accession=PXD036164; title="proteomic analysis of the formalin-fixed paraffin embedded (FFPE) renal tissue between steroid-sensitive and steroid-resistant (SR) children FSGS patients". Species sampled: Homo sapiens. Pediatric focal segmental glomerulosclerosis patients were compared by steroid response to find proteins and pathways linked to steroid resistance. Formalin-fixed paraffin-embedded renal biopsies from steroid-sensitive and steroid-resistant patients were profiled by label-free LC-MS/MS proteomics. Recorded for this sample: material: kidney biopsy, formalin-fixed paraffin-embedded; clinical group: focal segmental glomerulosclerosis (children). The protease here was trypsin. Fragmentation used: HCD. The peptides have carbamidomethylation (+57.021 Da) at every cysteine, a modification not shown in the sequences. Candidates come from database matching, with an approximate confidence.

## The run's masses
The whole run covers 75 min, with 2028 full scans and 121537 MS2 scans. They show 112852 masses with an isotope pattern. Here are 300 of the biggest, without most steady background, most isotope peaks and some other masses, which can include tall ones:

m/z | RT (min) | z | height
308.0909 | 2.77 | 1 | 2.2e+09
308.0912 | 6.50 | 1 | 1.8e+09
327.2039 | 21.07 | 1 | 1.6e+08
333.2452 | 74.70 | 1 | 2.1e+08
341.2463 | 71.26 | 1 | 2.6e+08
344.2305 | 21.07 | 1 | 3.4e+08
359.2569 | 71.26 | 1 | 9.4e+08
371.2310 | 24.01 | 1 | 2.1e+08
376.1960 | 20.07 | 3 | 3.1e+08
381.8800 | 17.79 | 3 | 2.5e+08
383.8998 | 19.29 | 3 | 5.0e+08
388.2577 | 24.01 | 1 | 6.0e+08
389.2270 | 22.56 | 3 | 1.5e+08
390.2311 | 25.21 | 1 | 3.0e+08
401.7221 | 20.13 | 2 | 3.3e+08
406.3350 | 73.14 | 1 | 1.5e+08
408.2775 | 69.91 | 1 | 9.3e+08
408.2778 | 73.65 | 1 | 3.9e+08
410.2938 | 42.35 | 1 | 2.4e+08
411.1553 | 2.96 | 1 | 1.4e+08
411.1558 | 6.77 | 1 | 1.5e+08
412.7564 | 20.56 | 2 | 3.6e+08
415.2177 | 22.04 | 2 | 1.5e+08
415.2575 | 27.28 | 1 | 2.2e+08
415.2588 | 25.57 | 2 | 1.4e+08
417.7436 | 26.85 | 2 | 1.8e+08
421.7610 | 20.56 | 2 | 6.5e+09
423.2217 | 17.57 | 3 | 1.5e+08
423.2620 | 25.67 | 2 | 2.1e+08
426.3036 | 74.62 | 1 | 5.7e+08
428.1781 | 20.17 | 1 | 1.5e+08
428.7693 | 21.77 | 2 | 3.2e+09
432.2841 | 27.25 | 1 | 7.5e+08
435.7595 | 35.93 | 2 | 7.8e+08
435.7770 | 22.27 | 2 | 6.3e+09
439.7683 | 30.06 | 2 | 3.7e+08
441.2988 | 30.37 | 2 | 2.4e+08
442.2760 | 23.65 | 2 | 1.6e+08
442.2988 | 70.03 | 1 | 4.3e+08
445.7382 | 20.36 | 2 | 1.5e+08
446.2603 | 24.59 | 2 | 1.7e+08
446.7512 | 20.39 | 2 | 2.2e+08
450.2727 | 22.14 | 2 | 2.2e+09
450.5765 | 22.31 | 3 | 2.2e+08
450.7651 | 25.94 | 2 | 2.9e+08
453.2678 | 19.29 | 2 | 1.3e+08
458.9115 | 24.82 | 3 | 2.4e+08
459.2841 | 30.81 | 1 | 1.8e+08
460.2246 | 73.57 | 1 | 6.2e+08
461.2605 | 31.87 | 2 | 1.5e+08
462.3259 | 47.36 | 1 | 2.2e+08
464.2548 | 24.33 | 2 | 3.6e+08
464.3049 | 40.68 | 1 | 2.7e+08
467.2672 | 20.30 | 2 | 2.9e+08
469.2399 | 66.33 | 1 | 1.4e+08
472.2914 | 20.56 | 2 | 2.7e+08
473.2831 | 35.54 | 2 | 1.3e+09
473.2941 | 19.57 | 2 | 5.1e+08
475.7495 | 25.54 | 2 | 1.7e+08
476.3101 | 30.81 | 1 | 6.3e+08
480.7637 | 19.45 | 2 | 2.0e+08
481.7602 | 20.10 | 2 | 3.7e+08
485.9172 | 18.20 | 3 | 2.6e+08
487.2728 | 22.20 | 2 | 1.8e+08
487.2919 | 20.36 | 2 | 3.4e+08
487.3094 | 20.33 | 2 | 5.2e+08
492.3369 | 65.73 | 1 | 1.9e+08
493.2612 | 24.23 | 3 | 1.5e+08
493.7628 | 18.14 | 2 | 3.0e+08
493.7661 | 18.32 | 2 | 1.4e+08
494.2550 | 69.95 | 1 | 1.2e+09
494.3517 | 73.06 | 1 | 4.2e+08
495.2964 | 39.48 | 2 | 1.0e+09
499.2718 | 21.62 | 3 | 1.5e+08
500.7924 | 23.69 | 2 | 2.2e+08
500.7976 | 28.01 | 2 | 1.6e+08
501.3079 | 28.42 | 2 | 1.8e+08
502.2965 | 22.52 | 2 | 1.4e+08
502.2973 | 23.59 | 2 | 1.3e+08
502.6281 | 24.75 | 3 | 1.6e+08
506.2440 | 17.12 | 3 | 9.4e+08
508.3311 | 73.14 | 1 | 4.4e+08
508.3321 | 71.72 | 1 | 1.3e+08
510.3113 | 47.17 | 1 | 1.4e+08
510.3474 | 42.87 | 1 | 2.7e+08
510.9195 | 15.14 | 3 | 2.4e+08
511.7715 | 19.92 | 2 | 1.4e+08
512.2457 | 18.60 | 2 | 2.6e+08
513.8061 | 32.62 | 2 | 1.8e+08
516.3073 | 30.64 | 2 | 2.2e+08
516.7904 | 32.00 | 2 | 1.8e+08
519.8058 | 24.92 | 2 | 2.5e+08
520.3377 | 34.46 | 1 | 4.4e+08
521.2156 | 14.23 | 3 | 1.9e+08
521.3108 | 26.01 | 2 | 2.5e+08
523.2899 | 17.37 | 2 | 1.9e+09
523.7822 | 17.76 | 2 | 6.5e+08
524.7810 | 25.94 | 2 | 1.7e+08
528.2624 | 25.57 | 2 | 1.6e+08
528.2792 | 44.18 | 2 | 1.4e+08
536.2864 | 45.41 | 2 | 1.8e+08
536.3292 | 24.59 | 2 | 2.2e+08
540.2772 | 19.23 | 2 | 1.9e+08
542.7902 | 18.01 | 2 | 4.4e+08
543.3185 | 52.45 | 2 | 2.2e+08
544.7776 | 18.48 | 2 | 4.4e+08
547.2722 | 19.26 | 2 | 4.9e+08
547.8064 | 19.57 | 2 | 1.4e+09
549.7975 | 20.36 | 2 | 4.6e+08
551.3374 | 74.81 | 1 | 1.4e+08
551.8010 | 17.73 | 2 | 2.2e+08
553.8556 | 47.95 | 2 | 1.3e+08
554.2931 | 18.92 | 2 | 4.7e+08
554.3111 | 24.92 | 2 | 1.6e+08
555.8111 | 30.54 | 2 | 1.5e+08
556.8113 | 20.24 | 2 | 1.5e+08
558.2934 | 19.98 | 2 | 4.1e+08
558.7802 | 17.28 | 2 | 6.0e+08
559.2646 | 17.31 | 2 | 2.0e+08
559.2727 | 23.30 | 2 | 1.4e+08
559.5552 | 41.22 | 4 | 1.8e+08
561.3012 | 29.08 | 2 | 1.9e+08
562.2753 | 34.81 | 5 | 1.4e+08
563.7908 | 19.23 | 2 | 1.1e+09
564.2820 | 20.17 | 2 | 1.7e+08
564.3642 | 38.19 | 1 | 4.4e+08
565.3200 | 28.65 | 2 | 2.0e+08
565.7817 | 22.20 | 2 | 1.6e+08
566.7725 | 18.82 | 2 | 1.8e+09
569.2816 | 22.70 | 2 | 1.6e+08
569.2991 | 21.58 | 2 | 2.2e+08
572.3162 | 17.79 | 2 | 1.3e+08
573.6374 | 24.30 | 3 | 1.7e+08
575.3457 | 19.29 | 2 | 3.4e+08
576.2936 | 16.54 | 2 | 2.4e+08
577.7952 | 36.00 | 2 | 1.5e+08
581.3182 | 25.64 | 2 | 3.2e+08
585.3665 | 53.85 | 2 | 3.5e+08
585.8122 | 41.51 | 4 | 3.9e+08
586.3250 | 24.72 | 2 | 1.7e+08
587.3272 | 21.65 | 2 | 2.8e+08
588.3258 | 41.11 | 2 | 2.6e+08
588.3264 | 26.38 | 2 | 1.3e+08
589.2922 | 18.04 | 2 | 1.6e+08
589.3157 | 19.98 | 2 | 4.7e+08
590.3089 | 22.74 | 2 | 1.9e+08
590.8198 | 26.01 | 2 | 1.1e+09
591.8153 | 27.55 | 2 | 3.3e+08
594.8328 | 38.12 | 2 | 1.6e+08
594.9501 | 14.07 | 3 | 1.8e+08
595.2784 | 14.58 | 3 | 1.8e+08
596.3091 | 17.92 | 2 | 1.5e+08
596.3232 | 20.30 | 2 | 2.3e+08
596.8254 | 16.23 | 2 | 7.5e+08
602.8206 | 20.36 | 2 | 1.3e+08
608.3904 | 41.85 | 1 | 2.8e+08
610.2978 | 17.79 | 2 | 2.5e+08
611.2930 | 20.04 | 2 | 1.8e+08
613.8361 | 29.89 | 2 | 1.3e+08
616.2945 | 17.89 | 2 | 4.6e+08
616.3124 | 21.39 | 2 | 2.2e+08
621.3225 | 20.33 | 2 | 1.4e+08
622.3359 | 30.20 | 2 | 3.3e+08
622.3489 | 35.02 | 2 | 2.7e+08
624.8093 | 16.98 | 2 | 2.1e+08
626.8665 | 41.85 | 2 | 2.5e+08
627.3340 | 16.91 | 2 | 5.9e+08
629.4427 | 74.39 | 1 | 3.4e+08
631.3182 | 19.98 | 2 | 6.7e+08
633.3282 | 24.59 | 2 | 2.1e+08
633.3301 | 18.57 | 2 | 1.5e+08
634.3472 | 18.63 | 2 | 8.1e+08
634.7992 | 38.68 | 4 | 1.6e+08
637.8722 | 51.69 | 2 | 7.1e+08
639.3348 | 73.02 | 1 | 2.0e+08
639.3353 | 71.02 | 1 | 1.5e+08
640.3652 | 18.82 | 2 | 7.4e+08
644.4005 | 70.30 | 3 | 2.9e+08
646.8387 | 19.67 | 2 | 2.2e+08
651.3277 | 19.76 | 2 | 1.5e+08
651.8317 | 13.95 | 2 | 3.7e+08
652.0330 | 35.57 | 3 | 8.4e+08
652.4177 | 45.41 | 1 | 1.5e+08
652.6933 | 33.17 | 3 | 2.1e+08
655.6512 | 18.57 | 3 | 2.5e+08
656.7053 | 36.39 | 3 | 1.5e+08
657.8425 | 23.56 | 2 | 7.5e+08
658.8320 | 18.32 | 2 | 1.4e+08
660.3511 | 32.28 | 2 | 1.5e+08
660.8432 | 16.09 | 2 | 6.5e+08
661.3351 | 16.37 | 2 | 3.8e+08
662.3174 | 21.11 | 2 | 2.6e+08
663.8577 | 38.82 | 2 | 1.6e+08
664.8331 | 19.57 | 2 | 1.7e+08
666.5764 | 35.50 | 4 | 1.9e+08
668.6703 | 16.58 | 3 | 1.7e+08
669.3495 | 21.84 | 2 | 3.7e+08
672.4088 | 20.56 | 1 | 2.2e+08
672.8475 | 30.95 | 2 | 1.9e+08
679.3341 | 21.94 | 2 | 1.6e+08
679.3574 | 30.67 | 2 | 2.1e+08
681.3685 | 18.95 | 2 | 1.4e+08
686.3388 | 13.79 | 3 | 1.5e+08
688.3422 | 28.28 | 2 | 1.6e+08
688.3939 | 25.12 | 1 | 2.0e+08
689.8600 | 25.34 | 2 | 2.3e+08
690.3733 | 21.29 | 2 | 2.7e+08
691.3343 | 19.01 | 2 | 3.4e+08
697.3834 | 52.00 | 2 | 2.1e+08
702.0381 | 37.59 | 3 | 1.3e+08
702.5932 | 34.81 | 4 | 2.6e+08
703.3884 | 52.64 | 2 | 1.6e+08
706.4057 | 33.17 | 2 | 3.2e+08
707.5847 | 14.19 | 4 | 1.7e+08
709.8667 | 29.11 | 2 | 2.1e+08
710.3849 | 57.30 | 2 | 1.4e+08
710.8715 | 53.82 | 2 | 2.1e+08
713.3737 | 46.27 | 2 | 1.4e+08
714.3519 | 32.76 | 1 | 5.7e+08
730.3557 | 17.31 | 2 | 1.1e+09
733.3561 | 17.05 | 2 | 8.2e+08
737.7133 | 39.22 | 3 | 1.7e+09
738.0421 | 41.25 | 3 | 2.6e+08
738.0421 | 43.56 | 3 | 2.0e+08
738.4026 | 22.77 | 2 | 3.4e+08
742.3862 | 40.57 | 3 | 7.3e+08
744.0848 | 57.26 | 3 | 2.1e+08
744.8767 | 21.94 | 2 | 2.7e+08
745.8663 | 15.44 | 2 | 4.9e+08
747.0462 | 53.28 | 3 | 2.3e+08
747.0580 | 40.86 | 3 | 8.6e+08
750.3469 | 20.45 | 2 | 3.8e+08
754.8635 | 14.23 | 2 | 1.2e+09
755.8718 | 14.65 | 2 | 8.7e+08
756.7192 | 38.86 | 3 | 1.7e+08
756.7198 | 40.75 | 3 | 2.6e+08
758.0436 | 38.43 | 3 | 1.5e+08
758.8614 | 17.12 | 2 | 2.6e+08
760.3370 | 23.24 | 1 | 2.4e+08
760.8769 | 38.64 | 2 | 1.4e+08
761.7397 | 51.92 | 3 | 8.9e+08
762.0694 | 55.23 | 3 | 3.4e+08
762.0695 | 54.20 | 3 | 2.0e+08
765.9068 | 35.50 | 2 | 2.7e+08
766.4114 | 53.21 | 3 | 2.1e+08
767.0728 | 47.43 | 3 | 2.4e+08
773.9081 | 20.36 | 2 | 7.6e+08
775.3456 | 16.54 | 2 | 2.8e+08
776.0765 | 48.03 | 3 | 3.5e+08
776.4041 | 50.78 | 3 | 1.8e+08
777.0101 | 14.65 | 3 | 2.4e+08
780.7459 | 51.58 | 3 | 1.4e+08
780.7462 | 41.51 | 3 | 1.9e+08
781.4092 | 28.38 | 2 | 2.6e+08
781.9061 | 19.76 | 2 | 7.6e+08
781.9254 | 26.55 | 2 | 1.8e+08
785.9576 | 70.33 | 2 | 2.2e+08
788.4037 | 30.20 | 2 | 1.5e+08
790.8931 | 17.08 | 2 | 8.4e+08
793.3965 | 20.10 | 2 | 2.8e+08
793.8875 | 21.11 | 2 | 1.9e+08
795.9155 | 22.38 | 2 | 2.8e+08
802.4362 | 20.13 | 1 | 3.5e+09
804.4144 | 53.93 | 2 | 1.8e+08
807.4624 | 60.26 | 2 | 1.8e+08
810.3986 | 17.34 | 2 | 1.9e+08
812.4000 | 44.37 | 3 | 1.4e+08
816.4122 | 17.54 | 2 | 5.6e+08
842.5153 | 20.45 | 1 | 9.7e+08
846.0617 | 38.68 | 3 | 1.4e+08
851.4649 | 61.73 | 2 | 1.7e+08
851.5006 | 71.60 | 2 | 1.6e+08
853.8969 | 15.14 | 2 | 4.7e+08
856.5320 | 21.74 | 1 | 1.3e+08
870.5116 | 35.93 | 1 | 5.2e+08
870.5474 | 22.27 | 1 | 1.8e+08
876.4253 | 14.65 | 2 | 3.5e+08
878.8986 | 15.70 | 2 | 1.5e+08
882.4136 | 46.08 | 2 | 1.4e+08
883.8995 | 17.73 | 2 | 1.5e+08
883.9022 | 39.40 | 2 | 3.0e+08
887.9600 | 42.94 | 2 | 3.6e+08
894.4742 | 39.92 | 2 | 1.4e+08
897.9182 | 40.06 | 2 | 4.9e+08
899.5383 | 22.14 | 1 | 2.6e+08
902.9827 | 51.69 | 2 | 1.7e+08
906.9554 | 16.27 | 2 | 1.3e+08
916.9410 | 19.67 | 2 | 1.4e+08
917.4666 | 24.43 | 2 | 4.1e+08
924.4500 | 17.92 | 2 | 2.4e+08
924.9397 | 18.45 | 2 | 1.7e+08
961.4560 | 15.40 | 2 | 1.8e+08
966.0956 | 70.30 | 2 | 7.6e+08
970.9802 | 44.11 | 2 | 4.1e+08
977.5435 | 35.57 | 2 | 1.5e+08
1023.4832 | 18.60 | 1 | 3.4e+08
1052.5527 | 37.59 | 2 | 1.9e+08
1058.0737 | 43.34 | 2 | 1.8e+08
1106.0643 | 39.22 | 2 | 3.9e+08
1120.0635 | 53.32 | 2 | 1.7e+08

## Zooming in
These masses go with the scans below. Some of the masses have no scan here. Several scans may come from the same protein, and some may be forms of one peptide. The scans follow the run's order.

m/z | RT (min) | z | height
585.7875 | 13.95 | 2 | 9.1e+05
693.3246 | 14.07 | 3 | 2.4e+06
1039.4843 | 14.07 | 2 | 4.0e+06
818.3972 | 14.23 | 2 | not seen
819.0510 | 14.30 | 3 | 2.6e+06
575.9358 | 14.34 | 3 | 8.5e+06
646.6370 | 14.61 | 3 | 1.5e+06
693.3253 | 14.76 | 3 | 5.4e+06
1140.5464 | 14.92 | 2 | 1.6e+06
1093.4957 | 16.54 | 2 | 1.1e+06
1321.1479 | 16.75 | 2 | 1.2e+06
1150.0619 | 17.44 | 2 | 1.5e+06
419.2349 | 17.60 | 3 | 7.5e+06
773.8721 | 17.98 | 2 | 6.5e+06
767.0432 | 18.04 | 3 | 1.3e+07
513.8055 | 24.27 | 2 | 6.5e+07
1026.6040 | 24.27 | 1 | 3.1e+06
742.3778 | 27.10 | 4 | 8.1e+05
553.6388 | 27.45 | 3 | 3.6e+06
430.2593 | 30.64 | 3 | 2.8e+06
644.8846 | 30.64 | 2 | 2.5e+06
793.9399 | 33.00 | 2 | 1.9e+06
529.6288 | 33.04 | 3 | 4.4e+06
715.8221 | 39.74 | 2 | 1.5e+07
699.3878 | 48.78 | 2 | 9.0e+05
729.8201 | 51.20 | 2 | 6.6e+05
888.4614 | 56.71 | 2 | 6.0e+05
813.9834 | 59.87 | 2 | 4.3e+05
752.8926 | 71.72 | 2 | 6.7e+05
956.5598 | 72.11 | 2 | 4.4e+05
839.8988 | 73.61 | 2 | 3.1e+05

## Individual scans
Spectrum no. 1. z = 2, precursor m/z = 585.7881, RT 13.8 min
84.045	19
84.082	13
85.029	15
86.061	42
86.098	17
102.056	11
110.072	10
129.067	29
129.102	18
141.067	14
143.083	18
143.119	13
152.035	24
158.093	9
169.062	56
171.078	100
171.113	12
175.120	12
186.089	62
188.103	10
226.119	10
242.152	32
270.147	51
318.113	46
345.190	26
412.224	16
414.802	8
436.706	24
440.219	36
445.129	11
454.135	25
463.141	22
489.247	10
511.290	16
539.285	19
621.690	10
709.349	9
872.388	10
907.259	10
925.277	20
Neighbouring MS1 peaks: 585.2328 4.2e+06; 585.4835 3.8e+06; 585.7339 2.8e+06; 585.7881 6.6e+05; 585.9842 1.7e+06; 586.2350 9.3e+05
Possible sequences:
  GLAGPP[Oxidation]GM[Oxidation]P[Oxidation]GP[Oxidation]R, 25%
  GLAGP[Oxidation]P[Oxidation]GMP[Oxidation]GP[Oxidation]R, 10%
  GLAGP[Oxidation]P[Oxidation]GM[Oxidation]P[Oxidation]GPR, 10%
These differ only in where the modification sits.
Protein: Collagen alpha-1(III) chain (COL3A1, P02461), if the peptide is right
Fragment assignments, assuming the first: 242.15 is b3 | 345.19 is y3 | 436.71 is y8^2 | 86.10 is L/I immonium | 143.12 is a2 | 171.11 is b2 | 175.12 is y1 | 872.39 is y8 | 158.09 is y1-NH3

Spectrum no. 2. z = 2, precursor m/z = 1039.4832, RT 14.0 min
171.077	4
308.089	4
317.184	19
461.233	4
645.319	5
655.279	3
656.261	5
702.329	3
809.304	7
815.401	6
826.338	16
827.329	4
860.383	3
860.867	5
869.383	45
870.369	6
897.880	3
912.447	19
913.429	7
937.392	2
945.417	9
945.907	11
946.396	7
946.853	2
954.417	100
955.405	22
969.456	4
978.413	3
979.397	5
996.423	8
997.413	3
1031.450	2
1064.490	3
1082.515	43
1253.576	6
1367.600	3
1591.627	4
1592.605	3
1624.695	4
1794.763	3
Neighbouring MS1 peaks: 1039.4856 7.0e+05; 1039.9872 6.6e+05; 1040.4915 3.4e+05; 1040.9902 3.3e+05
Possible sequences:
  GLP[Oxidation]GP[Oxidation]P[Oxidation]GSNGNP[Oxidation]GPP[Oxidation]GPSGSP[Oxidation]GK, 70%
Protein: Collagen alpha-1(III) chain (COL3A1, P02461), if the peptide is right
Fragment assignments: 954.42 is y21^2 | 869.38 is y19^2 | 1082.52 is y12 | 317.18 is y3 | 912.45 is y10 | 945.91 is y21-NH3^2 | 945.42 is y21-H2O^2 | 996.42 is b11 | 815.40 is y9 | 1253.58 is y14 | 645.32 is y7 | 979.40 is b11-NH3 | 860.87 is y19-NH3^2 | 171.08 is int(P[Oxidation]G) | 461.23 is y5 | 1624.70 is y18 | 969.46 is y11 | 1794.76 is y20 | 860.38 is y19-H2O^2 | 702.33 is y8 | 897.88 is y20^2 | 1367.60 is y15 | 1064.49 is y12-H2O | 978.41 is b11-H2O

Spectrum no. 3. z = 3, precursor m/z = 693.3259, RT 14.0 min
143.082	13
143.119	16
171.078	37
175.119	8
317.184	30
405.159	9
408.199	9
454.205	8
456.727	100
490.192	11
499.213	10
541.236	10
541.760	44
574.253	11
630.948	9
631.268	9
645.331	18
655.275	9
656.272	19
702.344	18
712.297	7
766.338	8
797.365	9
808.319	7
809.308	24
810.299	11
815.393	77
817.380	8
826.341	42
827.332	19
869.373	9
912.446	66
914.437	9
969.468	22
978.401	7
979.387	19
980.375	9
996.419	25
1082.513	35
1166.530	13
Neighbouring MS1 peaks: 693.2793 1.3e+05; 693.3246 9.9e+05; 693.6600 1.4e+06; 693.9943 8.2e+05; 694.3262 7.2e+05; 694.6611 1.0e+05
Possible sequences:
  GLP[Oxidation]GP[Oxidation]P[Oxidation]GSNGNP[Oxidation]GPP[Oxidation]GPSGSP[Oxidation]GK, 35%
Protein: Collagen alpha-1(III) chain (COL3A1, P02461), if the peptide is right
Fragment assignments: 456.73 is y10^2 | 815.39 is y9 | 912.45 is y10 | 541.76 is y12^2 | 171.08 is int(P[Oxidation]G) | 1082.51 is y12 | 317.18 is y3 | 969.47 is y11 | 645.33 is y7 | 702.34 is y8 | 143.12 is a2 | 143.08 is int(P[Oxidation]G-CO) | 499.21 is int(P[Oxidation]GPSGS) | 408.20 is y9^2

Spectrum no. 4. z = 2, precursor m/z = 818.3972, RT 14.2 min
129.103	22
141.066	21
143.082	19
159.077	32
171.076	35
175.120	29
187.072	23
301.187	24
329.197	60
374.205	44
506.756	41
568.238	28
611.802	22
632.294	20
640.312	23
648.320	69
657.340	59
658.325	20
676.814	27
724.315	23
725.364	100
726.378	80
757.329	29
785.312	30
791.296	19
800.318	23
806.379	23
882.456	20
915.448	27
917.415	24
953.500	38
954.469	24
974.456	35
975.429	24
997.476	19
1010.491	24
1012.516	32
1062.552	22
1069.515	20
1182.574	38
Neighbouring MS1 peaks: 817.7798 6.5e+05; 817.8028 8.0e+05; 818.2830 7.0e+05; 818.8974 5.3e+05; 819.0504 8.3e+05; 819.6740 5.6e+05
Possible sequences: no peptide assigned

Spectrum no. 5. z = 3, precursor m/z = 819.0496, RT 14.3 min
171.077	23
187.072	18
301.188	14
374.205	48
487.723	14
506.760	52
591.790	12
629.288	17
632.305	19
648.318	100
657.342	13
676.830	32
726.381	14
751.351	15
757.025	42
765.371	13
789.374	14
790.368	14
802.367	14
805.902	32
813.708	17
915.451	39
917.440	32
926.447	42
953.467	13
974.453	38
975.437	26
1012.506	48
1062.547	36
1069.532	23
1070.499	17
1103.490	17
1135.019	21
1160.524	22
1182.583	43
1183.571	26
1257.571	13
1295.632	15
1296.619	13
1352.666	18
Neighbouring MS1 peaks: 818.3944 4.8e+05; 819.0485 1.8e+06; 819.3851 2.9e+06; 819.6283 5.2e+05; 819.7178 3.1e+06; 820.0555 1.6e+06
Possible sequences:
  GEP[Oxidation]GPQGHAGAQGP[Oxidation]P[Oxidation]GPP[Oxidation]GINGSP[Oxidation]GGK, 35%
Protein: Collagen alpha-1(III) chain (COL3A1, P02461), if the peptide is right
Fragment assignments: 648.32 is y14^2 | 506.76 is y11^2 | 374.21 is y4 | 1012.51 is y11 | 1182.58 is y13 | 757.03 is y25^3 | 915.45 is y10 | 676.83 is y15^2 | 975.44 is b11 | 171.08 is int(P[Oxidation]G) | 1069.53 is y12 | 1160.52 is b13 | 1135.02 is y25^2 | 632.31 is y7 | 1352.67 is y15 | 187.07 is b2 | 1103.49 is b12 | 1295.63 is y14 | 591.79 is y13^2

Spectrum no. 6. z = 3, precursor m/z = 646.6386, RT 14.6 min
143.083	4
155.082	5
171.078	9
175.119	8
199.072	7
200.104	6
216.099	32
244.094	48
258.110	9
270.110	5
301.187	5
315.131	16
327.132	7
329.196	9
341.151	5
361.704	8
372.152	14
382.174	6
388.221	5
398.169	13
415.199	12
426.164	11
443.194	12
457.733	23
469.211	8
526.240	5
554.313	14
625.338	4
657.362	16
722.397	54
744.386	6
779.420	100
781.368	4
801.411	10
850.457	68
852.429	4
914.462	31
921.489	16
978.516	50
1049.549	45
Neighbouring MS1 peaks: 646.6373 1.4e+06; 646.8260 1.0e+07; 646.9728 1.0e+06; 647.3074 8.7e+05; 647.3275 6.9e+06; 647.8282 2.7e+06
Possible sequences:
  DGPP[Oxidation]GP[Oxidation]AGNTGAP[Oxidation]GSP[Oxidation]GVSGPK, 30%
  DGP[Oxidation]P[Oxidation]GPAGNTGAP[Oxidation]GSP[Oxidation]GVSGPK, 5%
These differ only in where the modification sits.
Protein: Collagen alpha-1(III) chain (COL3A1, P02461), if the peptide is right
Fragment assignments, assuming the first: 914.46 is y10 | 457.73 is y10^2 | 657.36 is y7 | 801.41 is y9 | 744.39 is y8 | 270.11 is b3 | 301.19 is y3 | 388.22 is y4

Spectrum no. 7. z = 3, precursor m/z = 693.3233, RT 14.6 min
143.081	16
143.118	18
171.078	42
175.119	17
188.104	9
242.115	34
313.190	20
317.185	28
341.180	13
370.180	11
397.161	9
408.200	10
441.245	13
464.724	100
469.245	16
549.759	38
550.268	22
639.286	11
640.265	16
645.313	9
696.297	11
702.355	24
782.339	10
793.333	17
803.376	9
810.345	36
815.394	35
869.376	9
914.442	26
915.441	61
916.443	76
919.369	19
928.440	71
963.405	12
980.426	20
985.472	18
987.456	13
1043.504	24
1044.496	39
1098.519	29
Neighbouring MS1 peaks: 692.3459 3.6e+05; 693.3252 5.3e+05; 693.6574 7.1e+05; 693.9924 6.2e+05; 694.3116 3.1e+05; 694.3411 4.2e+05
Possible sequences:
  GLP[Oxidation]GPP[Oxidation]GSNGNP[Oxidation]GP[Oxidation]P[Oxidation]GPSGSP[Oxidation]GK, 35%
Protein: Collagen alpha-1(III) chain (COL3A1, P02461), if the peptide is right
Fragment assignments: 464.72 is y10^2 | 928.44 is y10 | 171.08 is int(P[Oxidation]G) | 549.76 is y12^2 | 815.39 is y9 | 242.12 is int(GPS) | 1098.52 is y12 | 317.19 is y3 | 702.36 is y8 | 980.43 is b11 | 313.19 is a4 | 143.12 is a2 | 985.47 is y11 | 143.08 is int(P[Oxidation]G-CO) | 341.18 is b4 | 963.41 is b11-NH3 | 408.20 is y9^2 | 869.38 is y19^2 | 645.31 is y7

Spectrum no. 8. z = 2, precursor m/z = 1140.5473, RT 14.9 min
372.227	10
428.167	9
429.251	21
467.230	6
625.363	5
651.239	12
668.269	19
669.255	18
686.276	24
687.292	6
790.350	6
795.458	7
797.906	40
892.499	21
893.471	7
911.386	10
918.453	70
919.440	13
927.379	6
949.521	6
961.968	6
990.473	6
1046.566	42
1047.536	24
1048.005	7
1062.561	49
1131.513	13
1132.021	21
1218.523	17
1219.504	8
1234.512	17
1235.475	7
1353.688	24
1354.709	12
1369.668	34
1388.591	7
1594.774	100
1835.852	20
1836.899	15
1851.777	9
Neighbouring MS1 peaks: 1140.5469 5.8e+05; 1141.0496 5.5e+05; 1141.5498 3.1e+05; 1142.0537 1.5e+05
Possible sequences:
  GENGSP[Oxidation]GAP[Oxidation]GAP[Oxidation]GHPGPP[Oxidation]GPVGPAGK, 15%
  GENGSP[Oxidation]GAP[Oxidation]GAPGHP[Oxidation]GPP[Oxidation]GPVGPAGK, 10%
  GENGSP[Oxidation]GAPGAP[Oxidation]GHP[Oxidation]GPP[Oxidation]GPVGPAGK, 5%
These differ only in where the modification sits.
Protein: Collagen alpha-1(III) chain (COL3A1, P02461), if the peptide is right
Fragment assignments, assuming the first: 1594.77 is y18 | 918.45 is y21^2 | 1046.57 is y12 | 797.91 is y18^2 | 686.28 is b8 | 1353.69 is y15 | 1132.02 is precursor-NH3^2 | 892.50 is y10 | 429.25 is y5 | 668.27 is b8-H2O | 669.26 is b8-NH3 | 1234.51 is b14 | 1131.51 is precursor-H2O^2 | 372.23 is y4 | 1388.59 is b16 | 927.38 is b11 | 949.52 is y11 | 961.97 is y22^2 | 990.47 is y23^2 | 625.36 is y7

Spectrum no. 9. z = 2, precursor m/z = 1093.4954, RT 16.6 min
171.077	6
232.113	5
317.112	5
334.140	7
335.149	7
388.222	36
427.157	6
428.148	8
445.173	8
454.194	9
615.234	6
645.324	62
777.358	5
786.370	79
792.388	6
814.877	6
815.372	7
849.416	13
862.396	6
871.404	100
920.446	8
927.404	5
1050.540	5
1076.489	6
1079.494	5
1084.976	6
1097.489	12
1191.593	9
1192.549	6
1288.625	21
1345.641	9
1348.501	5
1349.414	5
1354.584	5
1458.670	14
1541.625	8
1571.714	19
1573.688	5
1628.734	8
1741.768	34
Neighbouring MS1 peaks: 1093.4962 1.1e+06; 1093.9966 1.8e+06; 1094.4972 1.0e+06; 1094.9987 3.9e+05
Possible sequences:
  GSDGQP[Oxidation]GP[Oxidation]P[Oxidation]GPP[Oxidation]GTAGFP[Oxidation]GSP[Oxidation]GAK, 70%
Protein: Collagen alpha-1(III) chain (COL3A1, P02461), if the peptide is right
Fragment assignments: 871.40 is y19^2 | 786.37 is y17^2 | 645.32 is y7 | 388.22 is y4 | 1741.77 is y19 | 1288.63 is y14 | 1571.71 is y17 | 1458.67 is y16 | 849.42 is y9 | 1345.64 is y15 | 454.19 is int(P[Oxidation]GP[Oxidation]P[Oxidation]G) | 920.45 is y10 | 1628.73 is y18 | 445.17 is b5 | 1541.63 is b17 | 428.15 is b5-NH3 | 815.37 is y18^2 13C | 615.23 is b7 | 427.16 is b5-H2O | 171.08 is int(P[Oxidation]G) | 1084.98 is precursor-NH3^2 | 862.40 is y19-H2O^2 | 814.88 is y18^2 | 792.39 is y8 | 317.11 is b4 | 777.36 is y17-H2O^2

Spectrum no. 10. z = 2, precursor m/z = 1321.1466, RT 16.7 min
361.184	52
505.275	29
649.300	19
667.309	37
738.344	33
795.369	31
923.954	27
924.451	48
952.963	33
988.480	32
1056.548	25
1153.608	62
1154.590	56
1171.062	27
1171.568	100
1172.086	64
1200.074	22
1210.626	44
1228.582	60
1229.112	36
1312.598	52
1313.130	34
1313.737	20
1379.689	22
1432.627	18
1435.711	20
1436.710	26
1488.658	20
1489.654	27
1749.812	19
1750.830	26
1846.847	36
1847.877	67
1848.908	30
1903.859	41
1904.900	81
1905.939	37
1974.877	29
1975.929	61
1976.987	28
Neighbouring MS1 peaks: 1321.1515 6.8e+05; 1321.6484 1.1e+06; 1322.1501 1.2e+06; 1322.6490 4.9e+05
Possible sequences:
  GEGGPP[Oxidation]GVAGPP[Oxidation]GGSGPAGPP[Oxidation]GP[Oxidation]QGVKGER, 30%
Protein: Collagen alpha-1(III) chain (COL3A1, P02461), if the peptide is right
Fragment assignments: 1153.61 is y11 | 1312.60 is precursor-NH3^2 | 361.18 is y3 | 924.45 is y20^2 13C | 1210.63 is y12 | 667.31 is b8 | 738.34 is b9 | 795.37 is b10 | 923.95 is y20^2 | 1489.65 is b19 13C | 1171.06 is y26^2 | 1436.71 is y15 13C | 1056.55 is y10 | 1488.66 is b19 | 1435.71 is y15 | 649.30 is b8-H2O

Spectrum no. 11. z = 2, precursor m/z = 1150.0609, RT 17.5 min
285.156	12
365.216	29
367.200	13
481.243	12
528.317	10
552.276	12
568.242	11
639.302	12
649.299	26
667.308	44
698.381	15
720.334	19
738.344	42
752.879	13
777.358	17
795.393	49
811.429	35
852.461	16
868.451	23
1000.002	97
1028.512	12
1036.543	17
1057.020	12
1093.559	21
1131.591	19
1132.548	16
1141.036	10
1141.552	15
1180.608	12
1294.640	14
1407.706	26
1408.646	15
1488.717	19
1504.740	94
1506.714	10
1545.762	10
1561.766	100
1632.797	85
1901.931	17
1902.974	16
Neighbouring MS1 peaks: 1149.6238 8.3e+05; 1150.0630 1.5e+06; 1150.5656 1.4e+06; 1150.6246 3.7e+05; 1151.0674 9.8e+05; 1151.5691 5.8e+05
Possible sequences:
  GEGGPP[Oxidation]GVAGPP[Oxidation]GGSGPAGP[Oxidation]P[Oxidation]GPQGVK, 70%
Protein: Collagen alpha-1(III) chain (COL3A1, P02461), if the peptide is right
Fragment assignments: 1561.77 is y18 | 1000.00 is y23^2 | 1504.74 is y17 | 1632.80 is y19 | 667.31 is b8 | 738.34 is b9 | 811.43 is y8 | 1407.71 is y16 | 649.30 is b8-H2O | 868.45 is y9 | 1093.56 is y12 | 720.33 is b9-H2O | 1901.93 is y22 | 1036.54 is y11 | 777.36 is b10-H2O | 1141.55 is precursor-NH3^2 | 698.38 is y7 | 1294.64 is y15 | 752.88 is y17^2 | 367.20 is int(PP[Oxidation]GV) | 285.16 is int(QGV) | 1057.02 is y25^2 | 639.30 is y15-NH3^2 | 552.28 is int(P[Oxidation]GPQGV) | 1180.61 is y13 | 1028.51 is y24^2 | 568.24 is b7 | 1141.04 is precursor-H2O^2 | 528.32 is y5

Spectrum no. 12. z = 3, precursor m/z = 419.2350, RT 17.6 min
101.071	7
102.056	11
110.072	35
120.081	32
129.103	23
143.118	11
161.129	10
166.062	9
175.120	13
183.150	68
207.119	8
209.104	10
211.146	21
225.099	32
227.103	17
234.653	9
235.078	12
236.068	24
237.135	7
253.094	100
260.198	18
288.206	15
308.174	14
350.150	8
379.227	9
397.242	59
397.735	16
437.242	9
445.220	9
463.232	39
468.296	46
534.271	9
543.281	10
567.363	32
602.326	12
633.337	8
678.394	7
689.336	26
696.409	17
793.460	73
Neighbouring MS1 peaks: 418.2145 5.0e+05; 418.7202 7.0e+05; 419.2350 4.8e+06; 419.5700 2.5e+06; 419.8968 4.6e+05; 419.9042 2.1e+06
Possible sequences: unassigned

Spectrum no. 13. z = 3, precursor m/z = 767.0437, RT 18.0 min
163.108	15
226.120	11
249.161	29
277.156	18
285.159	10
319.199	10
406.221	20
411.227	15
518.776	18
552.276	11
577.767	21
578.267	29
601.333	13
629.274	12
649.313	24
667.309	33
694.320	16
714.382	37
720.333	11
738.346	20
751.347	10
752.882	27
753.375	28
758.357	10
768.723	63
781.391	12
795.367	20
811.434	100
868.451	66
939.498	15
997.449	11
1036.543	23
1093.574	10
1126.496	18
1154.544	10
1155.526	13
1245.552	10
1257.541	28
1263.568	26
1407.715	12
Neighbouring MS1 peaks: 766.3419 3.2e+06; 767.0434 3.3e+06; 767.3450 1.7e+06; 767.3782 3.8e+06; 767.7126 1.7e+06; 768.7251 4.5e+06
Possible sequences: no reliable match

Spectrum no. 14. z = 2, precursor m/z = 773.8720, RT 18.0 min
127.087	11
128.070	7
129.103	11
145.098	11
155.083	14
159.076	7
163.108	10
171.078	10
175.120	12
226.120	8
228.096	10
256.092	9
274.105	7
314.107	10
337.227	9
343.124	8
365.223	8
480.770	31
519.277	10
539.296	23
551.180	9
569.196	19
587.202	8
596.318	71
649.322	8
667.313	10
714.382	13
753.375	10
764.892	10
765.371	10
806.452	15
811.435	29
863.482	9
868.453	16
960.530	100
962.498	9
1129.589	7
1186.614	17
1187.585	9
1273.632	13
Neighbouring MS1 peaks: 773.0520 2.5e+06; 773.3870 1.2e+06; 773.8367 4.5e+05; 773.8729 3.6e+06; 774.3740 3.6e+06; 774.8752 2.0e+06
Possible sequences:
  DGTSGH[Oxidation]P[Oxidation]GPIGPP[Oxidation]GPR, 35%
Protein: Collagen alpha-1(III) chain (COL3A1, P02461), if the peptide is right
Fragment assignments: 596.32 is y6 | 539.30 is y5 | 1186.61 is y12 | 806.45 is y8 | 1273.63 is y13 | 175.12 is y1 | 863.48 is y9 | 256.09 is b3-H2O | 365.22 is int(PIGP) | 343.12 is b4-H2O | 274.11 is b3 | 1129.59 is y11

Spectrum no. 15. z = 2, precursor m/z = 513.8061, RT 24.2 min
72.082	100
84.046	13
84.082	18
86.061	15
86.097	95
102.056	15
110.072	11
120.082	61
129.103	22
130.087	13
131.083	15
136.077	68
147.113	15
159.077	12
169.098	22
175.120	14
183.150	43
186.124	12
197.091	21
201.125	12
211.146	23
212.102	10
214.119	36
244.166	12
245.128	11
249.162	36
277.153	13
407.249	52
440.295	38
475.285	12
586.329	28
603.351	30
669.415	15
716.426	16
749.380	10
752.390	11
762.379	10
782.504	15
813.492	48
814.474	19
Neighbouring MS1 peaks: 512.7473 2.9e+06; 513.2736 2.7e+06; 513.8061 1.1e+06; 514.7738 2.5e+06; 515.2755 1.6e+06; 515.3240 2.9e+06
Possible sequences:
  VNPIQGLASK, 99%
Protein: Cytochrome c oxidase subunit 4 isoform 1, mitochondrial (COX4I1, P13073)
Fragment assignments: 72.08 is V immonium | 86.10 is L/I immonium | 407.25 is y8^2 | 813.49 is y8 | 183.15 is int(PI-CO) | 214.12 is b2 | 603.35 is y6 | 586.33 is y6-NH3 | 211.15 is int(PI) | 129.10 is y1-H2O | 197.09 is b2-NH3 | 84.08 is K-NH3 immonium | 716.43 is y7 | 147.11 is y1 | 131.08 is int(AS-CO) | 130.09 is y1-NH3 | 84.05 is Q-NH3 immonium | 475.29 is y5 | 186.12 is a2 | 159.08 is int(AS) | 212.10 is int(NP)

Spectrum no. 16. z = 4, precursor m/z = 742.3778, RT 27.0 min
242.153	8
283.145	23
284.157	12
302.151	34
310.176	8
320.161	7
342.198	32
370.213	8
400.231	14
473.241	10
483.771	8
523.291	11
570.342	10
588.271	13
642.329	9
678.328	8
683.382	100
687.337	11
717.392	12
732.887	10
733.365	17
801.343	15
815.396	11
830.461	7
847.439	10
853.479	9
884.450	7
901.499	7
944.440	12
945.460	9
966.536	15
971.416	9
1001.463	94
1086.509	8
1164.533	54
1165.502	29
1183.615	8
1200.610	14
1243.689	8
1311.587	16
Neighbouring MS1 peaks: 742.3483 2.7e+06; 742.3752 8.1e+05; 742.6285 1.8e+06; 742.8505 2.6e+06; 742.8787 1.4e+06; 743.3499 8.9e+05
Possible sequences:
  GPTGPIGPP[Oxidation]GP[Oxidation]AGQP[Oxidation]GDKGEGGAP[Oxidation]GLP[Oxidation]GIAGPR, 20%
  GPTGPIGP[Oxidation]P[Oxidation]GPAGQP[Oxidation]GDKGEGGAP[Oxidation]GLP[Oxidation]GIAGPR, 5%
These differ only in where the modification sits.
Protein: Collagen alpha-1(III) chain (COL3A1, P02461), if the peptide is right
Fragment assignments, assuming the first: 683.38 is y7 | 342.20 is y7^2 | 966.54 is y10 | 400.23 is y4 | 523.29 is b6 | 815.40 is b18^2 | 570.34 is y6 | 847.44 is b10 | 853.48 is y9 | 242.15 is int(GIA) | 483.77 is y10^2

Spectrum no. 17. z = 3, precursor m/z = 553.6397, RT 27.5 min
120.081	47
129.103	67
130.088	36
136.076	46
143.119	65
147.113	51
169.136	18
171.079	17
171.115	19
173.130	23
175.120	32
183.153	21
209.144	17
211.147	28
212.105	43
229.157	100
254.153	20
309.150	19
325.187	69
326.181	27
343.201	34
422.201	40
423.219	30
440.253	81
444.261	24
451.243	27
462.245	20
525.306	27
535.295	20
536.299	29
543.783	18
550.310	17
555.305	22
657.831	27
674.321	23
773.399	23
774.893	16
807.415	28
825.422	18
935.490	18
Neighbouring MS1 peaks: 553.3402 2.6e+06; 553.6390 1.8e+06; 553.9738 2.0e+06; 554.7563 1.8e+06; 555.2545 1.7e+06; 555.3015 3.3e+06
Possible sequences: none found

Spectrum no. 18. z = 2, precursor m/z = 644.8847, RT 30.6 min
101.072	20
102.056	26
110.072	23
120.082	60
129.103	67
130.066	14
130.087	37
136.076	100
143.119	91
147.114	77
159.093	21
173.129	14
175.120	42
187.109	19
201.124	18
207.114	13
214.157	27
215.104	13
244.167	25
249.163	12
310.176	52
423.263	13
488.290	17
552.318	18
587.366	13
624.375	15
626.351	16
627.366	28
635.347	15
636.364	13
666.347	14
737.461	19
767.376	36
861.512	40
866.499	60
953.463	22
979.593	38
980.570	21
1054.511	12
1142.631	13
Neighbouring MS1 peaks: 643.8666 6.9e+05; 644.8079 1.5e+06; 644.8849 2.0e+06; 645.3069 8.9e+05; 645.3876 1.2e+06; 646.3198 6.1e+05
Possible sequences:
  DVAK[Methyl]PVIELYK, 90%
Protein: Adenylate kinase 4, mitochondrial (AK4, P27144)
Fragment assignments: 136.08 is Y immonium | 147.11 is y1 | 129.10 is y1-H2O | 866.50 is b8 | 310.18 is y2 | 861.51 is y7 | 979.59 is b9 | 130.09 is y1-NH3 | 214.16 is int(AK[Methyl]) | 102.06 is E immonium | 187.11 is a2 | 737.46 is b7 | 624.38 is b6 | 423.26 is y3 | 636.36 is precursor-NH3^2 | 587.37 is y10^2 | 215.10 is b2

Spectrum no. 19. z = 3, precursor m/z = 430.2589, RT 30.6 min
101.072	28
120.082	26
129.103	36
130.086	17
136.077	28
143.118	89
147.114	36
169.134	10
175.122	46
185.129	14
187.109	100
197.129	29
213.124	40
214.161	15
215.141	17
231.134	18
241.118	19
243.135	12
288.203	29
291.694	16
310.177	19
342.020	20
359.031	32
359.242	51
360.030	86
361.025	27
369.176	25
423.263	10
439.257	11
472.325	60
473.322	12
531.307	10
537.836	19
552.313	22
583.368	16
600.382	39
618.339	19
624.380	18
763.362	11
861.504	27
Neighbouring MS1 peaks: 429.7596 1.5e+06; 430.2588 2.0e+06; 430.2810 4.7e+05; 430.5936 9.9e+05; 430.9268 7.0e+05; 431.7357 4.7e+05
Same neutral mass as scan 18, at another charge and at about the same time. The peaks in common include that scan's b6, y1, y2, y3 and y7.
Possible sequences:
  DVAK[Methyl]PVIELYK, 85%
Protein: Adenylate kinase 4, mitochondrial (AK4, P27144)
Fragment assignments: 187.11 is a2 | 129.10 is y1-H2O | 147.11 is y1 | 136.08 is Y immonium | 861.50 is y7 | 552.31 is y4 | 310.18 is y2 | 537.84 is y9^2 | 624.38 is b6 | 130.09 is y1-NH3 | 439.26 is int(PVIE) | 423.26 is y3

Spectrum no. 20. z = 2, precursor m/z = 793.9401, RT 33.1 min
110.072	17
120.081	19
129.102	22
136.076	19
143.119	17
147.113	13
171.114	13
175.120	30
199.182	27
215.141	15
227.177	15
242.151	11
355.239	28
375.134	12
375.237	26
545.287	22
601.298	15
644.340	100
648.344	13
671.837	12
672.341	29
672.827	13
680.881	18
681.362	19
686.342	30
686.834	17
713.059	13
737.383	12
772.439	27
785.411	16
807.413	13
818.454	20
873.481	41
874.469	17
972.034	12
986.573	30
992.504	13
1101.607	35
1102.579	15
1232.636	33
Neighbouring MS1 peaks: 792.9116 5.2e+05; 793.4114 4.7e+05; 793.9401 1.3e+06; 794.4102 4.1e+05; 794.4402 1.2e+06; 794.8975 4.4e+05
Possible sequences:
  LLQMDLTKPGDISR, 99%
Protein: 11-beta-hydroxysteroid dehydrogenase type 2 (HSD11B2, P80365)
Fragment assignments: 644.34 is y6 | 873.48 is y8 | 1101.61 is y10 | 1232.64 is y11 | 986.57 is y9 | 175.12 is y1 | 672.34 is y12-NH3^2 | 355.24 is b3 | 772.44 is y7 | 199.18 is a2 | 375.24 is y3 | 785.41 is precursor-NH3^2 | 227.18 is b2 | 601.30 is b5 | 215.14 is int(LT) | 375.13 is int(QMD) | 737.38 is y13^2 | 671.84 is y12-H2O^2 | 242.15 is int(LQ)

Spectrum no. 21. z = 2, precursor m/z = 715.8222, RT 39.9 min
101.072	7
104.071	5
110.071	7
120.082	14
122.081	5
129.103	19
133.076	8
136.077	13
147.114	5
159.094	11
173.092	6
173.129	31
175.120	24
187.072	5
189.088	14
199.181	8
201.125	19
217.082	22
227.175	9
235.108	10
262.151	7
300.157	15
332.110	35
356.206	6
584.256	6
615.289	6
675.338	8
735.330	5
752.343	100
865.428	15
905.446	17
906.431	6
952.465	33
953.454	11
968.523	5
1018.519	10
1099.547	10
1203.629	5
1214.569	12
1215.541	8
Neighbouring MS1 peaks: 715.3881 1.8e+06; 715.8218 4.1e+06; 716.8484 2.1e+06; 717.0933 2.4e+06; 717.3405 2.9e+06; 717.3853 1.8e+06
Possible sequences:
  SEDFSLPAYMDR, 99%
Protein: Cytochrome c oxidase subunit 4 isoform 1, mitochondrial (COX4I1, P13073)
Fragment assignments: 752.34 is y6 | 332.11 is b3 | 952.47 is y8 | 173.13 is int(SL-CO) | 175.12 is y1 | 217.08 is b2 | 201.13 is int(SL) | 865.43 is y7 | 120.08 is F immonium | 189.09 is a2 | 136.08 is Y immonium | 1214.57 is y10 | 235.11 is int(FS) | 584.26 is y4

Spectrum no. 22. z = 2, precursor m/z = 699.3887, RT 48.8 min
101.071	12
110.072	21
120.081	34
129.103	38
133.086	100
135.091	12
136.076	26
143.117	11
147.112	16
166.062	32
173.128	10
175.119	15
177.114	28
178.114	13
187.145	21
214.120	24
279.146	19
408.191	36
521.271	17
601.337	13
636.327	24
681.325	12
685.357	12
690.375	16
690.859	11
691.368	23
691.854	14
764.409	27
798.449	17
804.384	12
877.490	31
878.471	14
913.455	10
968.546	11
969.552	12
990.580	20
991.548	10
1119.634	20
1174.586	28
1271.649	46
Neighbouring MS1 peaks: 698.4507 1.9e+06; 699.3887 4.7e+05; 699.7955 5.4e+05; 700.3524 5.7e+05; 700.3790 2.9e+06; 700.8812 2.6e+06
Possible sequences:
  [Formyl]-HLEIIYAINQR, 90%
Protein: Glycogen phosphorylase, brain form (PYGB, P11216)
Fragment assignments: 408.19 is b3 | 166.06 is b1 | 877.49 is y7 | 764.41 is y6 | 136.08 is Y immonium | 110.07 is H immonium | 990.58 is y8 | 1119.63 is y9 | 279.15 is b2 | 521.27 is b4 | 690.38 is precursor-H2O^2 | 175.12 is y1 | 601.34 is y5 | 101.07 is Q immonium | 690.86 is precursor-NH3^2

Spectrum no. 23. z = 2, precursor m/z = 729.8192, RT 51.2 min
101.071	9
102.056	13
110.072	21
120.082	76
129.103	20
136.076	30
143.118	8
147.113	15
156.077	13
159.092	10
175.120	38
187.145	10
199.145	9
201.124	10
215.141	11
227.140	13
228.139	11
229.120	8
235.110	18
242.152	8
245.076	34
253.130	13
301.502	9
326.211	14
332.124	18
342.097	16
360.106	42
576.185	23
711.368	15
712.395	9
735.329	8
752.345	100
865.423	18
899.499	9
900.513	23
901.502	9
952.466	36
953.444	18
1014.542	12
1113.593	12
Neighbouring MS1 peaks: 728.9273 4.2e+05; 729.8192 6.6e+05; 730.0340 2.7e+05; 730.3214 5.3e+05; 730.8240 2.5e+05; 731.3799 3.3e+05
Against scan 21, the neutral mass is about 27.99 Da heavier. Shared peaks include scan 21's y1, y6, y7 and y8. Moved by the same mass: that scan's b2 to 245.08, b3 to 360.11.
Possible sequences:
  [Formyl]-SEDFSLPAYMDR, 80%
  S[Formyl]EDFSLPAYMDR, 5%
These differ only in where the modification sits.
Protein: Cytochrome c oxidase subunit 4 isoform 1, mitochondrial (COX4I1, P13073)
Fragment assignments, assuming the first: 752.35 is y6 | 120.08 is F immonium | 360.11 is b3 | 175.12 is y1 | 952.47 is y8 | 245.08 is b2 | 136.08 is Y immonium | 576.19 is b5-H2O | 235.11 is int(FS) | 865.42 is y7 | 342.10 is b3-H2O | 102.06 is E immonium | 201.12 is int(SL)

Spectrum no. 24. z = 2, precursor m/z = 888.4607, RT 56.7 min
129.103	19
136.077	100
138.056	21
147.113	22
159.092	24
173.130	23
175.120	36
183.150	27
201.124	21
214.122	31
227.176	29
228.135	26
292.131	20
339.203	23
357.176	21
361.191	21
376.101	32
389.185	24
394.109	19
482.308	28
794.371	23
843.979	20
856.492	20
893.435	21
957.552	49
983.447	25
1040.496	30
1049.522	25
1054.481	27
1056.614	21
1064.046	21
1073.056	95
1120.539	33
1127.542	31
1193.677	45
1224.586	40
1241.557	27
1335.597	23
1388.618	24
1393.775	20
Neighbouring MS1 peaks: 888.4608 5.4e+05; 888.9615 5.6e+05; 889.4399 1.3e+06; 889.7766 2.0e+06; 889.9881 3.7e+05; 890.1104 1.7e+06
Possible sequences:
  VNPIQGLASK[Formyl]WDYEK, 30%
  VNPIQGLAS[Formyl]KWDYEK, 5%
These differ only in where the modification sits.
Protein: Cytochrome c oxidase subunit 4 isoform 1, mitochondrial (COX4I1, P13073), if the peptide is right
Fragment assignments, assuming the first: 136.08 is Y immonium | 1224.59 is y10 | 214.12 is b2 | 1054.48 is y8 | 983.45 is y7 | 159.09 is W immonium | 339.20 is int(PIQ) | 1335.60 is y11-NH3 | 147.11 is y1 | 129.10 is y1-H2O

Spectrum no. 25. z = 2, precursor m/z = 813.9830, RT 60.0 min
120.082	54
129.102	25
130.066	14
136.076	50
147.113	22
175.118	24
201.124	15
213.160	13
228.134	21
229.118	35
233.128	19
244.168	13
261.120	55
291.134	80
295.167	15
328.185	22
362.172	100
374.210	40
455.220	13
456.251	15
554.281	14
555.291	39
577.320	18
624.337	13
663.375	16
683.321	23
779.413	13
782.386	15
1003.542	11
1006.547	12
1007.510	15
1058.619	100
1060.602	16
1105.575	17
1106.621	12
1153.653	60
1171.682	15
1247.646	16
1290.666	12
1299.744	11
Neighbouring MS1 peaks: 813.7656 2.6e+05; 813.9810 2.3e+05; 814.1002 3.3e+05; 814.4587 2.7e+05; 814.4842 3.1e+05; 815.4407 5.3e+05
Possible sequences:
  DLVQLPVVTSSTIVR, 90%
Protein: Protein transport protein Sec24A (SEC24A, O95486)
Fragment assignments: 1058.62 is y10 | 229.12 is b2 | 175.12 is y1 | 328.19 is b3 | 456.25 is b4 | 201.12 is a2 | 1171.68 is y11 | 1299.74 is y12

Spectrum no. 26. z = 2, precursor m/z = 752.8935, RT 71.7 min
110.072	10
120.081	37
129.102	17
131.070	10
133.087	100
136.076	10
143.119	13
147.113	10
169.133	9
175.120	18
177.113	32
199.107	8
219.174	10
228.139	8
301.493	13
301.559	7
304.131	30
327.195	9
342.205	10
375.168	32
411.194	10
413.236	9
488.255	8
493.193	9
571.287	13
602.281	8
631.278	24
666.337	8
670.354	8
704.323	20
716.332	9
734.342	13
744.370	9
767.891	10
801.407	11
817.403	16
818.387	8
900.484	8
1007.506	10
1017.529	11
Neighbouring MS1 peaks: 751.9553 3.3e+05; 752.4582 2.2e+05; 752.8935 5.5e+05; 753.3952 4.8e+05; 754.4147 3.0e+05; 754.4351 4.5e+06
Possible sequences:
  [Formyl]-FGAALTVLGDVNGDK, 40%
Protein: Integrin alpha-M (ITGAM, P11215) (or a close relative), if the peptide is right
Fragment assignments: 120.08 is F immonium | 375.17 is b4 | 304.13 is b3 | 704.32 is y7 | 129.10 is y1-H2O | 817.40 is y8 | 571.29 is b6-H2O | 1017.53 is y10 | 147.11 is y1 | 744.37 is precursor-NH3^2 | 670.35 is b7-H2O | 488.26 is b5

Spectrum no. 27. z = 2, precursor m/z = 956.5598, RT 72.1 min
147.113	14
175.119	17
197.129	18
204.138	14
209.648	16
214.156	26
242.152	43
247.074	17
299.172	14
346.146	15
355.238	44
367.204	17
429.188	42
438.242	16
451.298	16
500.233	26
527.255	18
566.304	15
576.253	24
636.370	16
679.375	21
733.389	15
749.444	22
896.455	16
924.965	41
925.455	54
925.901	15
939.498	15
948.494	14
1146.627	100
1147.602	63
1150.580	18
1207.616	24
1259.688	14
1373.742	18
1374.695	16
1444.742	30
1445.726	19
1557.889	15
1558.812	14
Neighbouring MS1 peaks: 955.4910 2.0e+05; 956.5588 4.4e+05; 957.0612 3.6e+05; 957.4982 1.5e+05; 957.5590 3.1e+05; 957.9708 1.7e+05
Possible sequences:
  QLLLANLPQELLQAYGK, 99%
Protein: 11-beta-hydroxysteroid dehydrogenase type 2 (HSD11B2, P80365)
Fragment assignments: 1146.63 is y10 | 355.24 is b3 | 242.15 is b2 | 214.16 is a2 | 749.44 is b7-NH3 | 679.38 is y6 | 1373.74 is y12 | 367.20 is y3 | 438.24 is y4 | 451.30 is b4-NH3 | 636.37 is b6-NH3 | 1557.89 is y14 | 566.30 is y5 | 299.17 is int(LAN) | 147.11 is y1 | 1259.69 is y11 | 204.14 is y2

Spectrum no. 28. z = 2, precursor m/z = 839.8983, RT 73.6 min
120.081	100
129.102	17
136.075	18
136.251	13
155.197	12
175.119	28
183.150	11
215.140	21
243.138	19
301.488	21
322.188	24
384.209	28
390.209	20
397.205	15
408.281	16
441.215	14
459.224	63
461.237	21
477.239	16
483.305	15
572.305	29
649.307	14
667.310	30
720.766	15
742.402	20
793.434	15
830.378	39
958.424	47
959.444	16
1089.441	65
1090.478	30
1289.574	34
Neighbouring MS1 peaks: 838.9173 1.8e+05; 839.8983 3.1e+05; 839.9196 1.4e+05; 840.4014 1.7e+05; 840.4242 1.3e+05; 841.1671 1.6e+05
Possible sequences:
  [Formyl]-TLFSLMQYSEEFR, 90%
Protein: Integrin alpha-M (ITGAM, P11215)
Fragment assignments: 120.08 is F immonium | 459.22 is b4-H2O | 958.42 is y7 | 830.38 is y6 | 1289.57 is y10 | 667.31 is y5 | 572.31 is b5-H2O | 175.12 is y1 | 322.19 is y2 | 215.14 is a2 | 390.21 is b3 | 243.14 is b2 | 136.08 is Y immonium | 477.24 is b4 | 649.31 is y5-H2O

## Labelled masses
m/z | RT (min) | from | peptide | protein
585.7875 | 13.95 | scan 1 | GLAGPP[Oxidation]GM[Oxidation]P[Oxidation]GP[Oxidation]R (only a guess) | COL3A1, if the peptide is right
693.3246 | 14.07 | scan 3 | GLP[Oxidation]GP[Oxidation]P[Oxidation]GSNGNP[Oxidation]GPP[Oxidation]GPSGSP[Oxidation]GK (only a guess) | COL3A1, if the peptide is right
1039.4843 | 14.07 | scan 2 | GLP[Oxidation]GP[Oxidation]P[Oxidation]GSNGNP[Oxidation]GPP[Oxidation]GPSGSP[Oxidation]GK (uncertain) | COL3A1, if the peptide is right
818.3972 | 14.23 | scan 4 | unknown | -
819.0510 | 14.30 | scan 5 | GEP[Oxidation]GPQGHAGAQGP[Oxidation]P[Oxidation]GPP[Oxidation]GINGSP[Oxidation]GGK (only a guess) | COL3A1, if the peptide is right
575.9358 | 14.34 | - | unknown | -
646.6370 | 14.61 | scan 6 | DGPP[Oxidation]GP[Oxidation]AGNTGAP[Oxidation]GSP[Oxidation]GVSGPK (only a guess) | COL3A1, if the peptide is right
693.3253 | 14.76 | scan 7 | GLP[Oxidation]GPP[Oxidation]GSNGNP[Oxidation]GP[Oxidation]P[Oxidation]GPSGSP[Oxidation]GK (only a guess) | COL3A1, if the peptide is right
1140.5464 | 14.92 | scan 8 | GENGSP[Oxidation]GAP[Oxidation]GAP[Oxidation]GHPGPP[Oxidation]GPVGPAGK (only a guess) | COL3A1, if the peptide is right
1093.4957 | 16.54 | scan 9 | GSDGQP[Oxidation]GP[Oxidation]P[Oxidation]GPP[Oxidation]GTAGFP[Oxidation]GSP[Oxidation]GAK (uncertain) | COL3A1, if the peptide is right
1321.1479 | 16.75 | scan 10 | GEGGPP[Oxidation]GVAGPP[Oxidation]GGSGPAGPP[Oxidation]GP[Oxidation]QGVKGER (only a guess) | COL3A1, if the peptide is right
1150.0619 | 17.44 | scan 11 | GEGGPP[Oxidation]GVAGPP[Oxidation]GGSGPAGP[Oxidation]P[Oxidation]GPQGVK (uncertain) | COL3A1, if the peptide is right
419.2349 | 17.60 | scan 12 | unknown | -
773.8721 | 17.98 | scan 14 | DGTSGH[Oxidation]P[Oxidation]GPIGPP[Oxidation]GPR (only a guess) | COL3A1, if the peptide is right
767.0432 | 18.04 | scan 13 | unknown | -
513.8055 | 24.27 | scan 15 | VNPIQGLASK | COX4I1
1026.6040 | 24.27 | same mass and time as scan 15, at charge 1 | VNPIQGLASK | COX4I1
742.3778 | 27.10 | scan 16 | GPTGPIGPP[Oxidation]GP[Oxidation]AGQP[Oxidation]GDKGEGGAP[Oxidation]GLP[Oxidation]GIAGPR (only a guess) | COL3A1, if the peptide is right
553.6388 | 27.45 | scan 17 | unknown | -
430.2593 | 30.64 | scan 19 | DVAK[Methyl]PVIELYK | AK4
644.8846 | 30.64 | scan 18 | DVAK[Methyl]PVIELYK | AK4
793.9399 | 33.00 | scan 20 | LLQMDLTKPGDISR | HSD11B2
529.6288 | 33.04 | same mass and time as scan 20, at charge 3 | LLQMDLTKPGDISR | HSD11B2
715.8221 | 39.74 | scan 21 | SEDFSLPAYMDR | COX4I1
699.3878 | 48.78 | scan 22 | [Formyl]-HLEIIYAINQR | PYGB
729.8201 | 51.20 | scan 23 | [Formyl]-SEDFSLPAYMDR (site uncertain) | COX4I1
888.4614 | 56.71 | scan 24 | VNPIQGLASK[Formyl]WDYEK (only a guess) | COX4I1, if the peptide is right
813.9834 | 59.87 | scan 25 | DLVQLPVVTSSTIVR | SEC24A
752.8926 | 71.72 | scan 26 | [Formyl]-FGAALTVLGDVNGDK (only a guess) | ITGAM (or a close relative), if the peptide is right
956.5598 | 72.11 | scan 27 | QLLLANLPQELLQAYGK | HSD11B2
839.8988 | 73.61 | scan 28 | [Formyl]-TLFSLMQYSEEFR | ITGAM

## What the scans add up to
- Scans 15, 21 and 23: 2 peptides of Cytochrome c oxidase subunit 4 isoform 1, mitochondrial (COX4I1, P13073). These scans cover residues 30-41 and 150-159 of its 169 residues. Scan 24 may belong here too.
- Scans 20 and 27: 2 peptides of 11-beta-hydroxysteroid dehydrogenase type 2 (HSD11B2, P80365). These scans cover residues 134-147 and 281-297 of its 405 residues.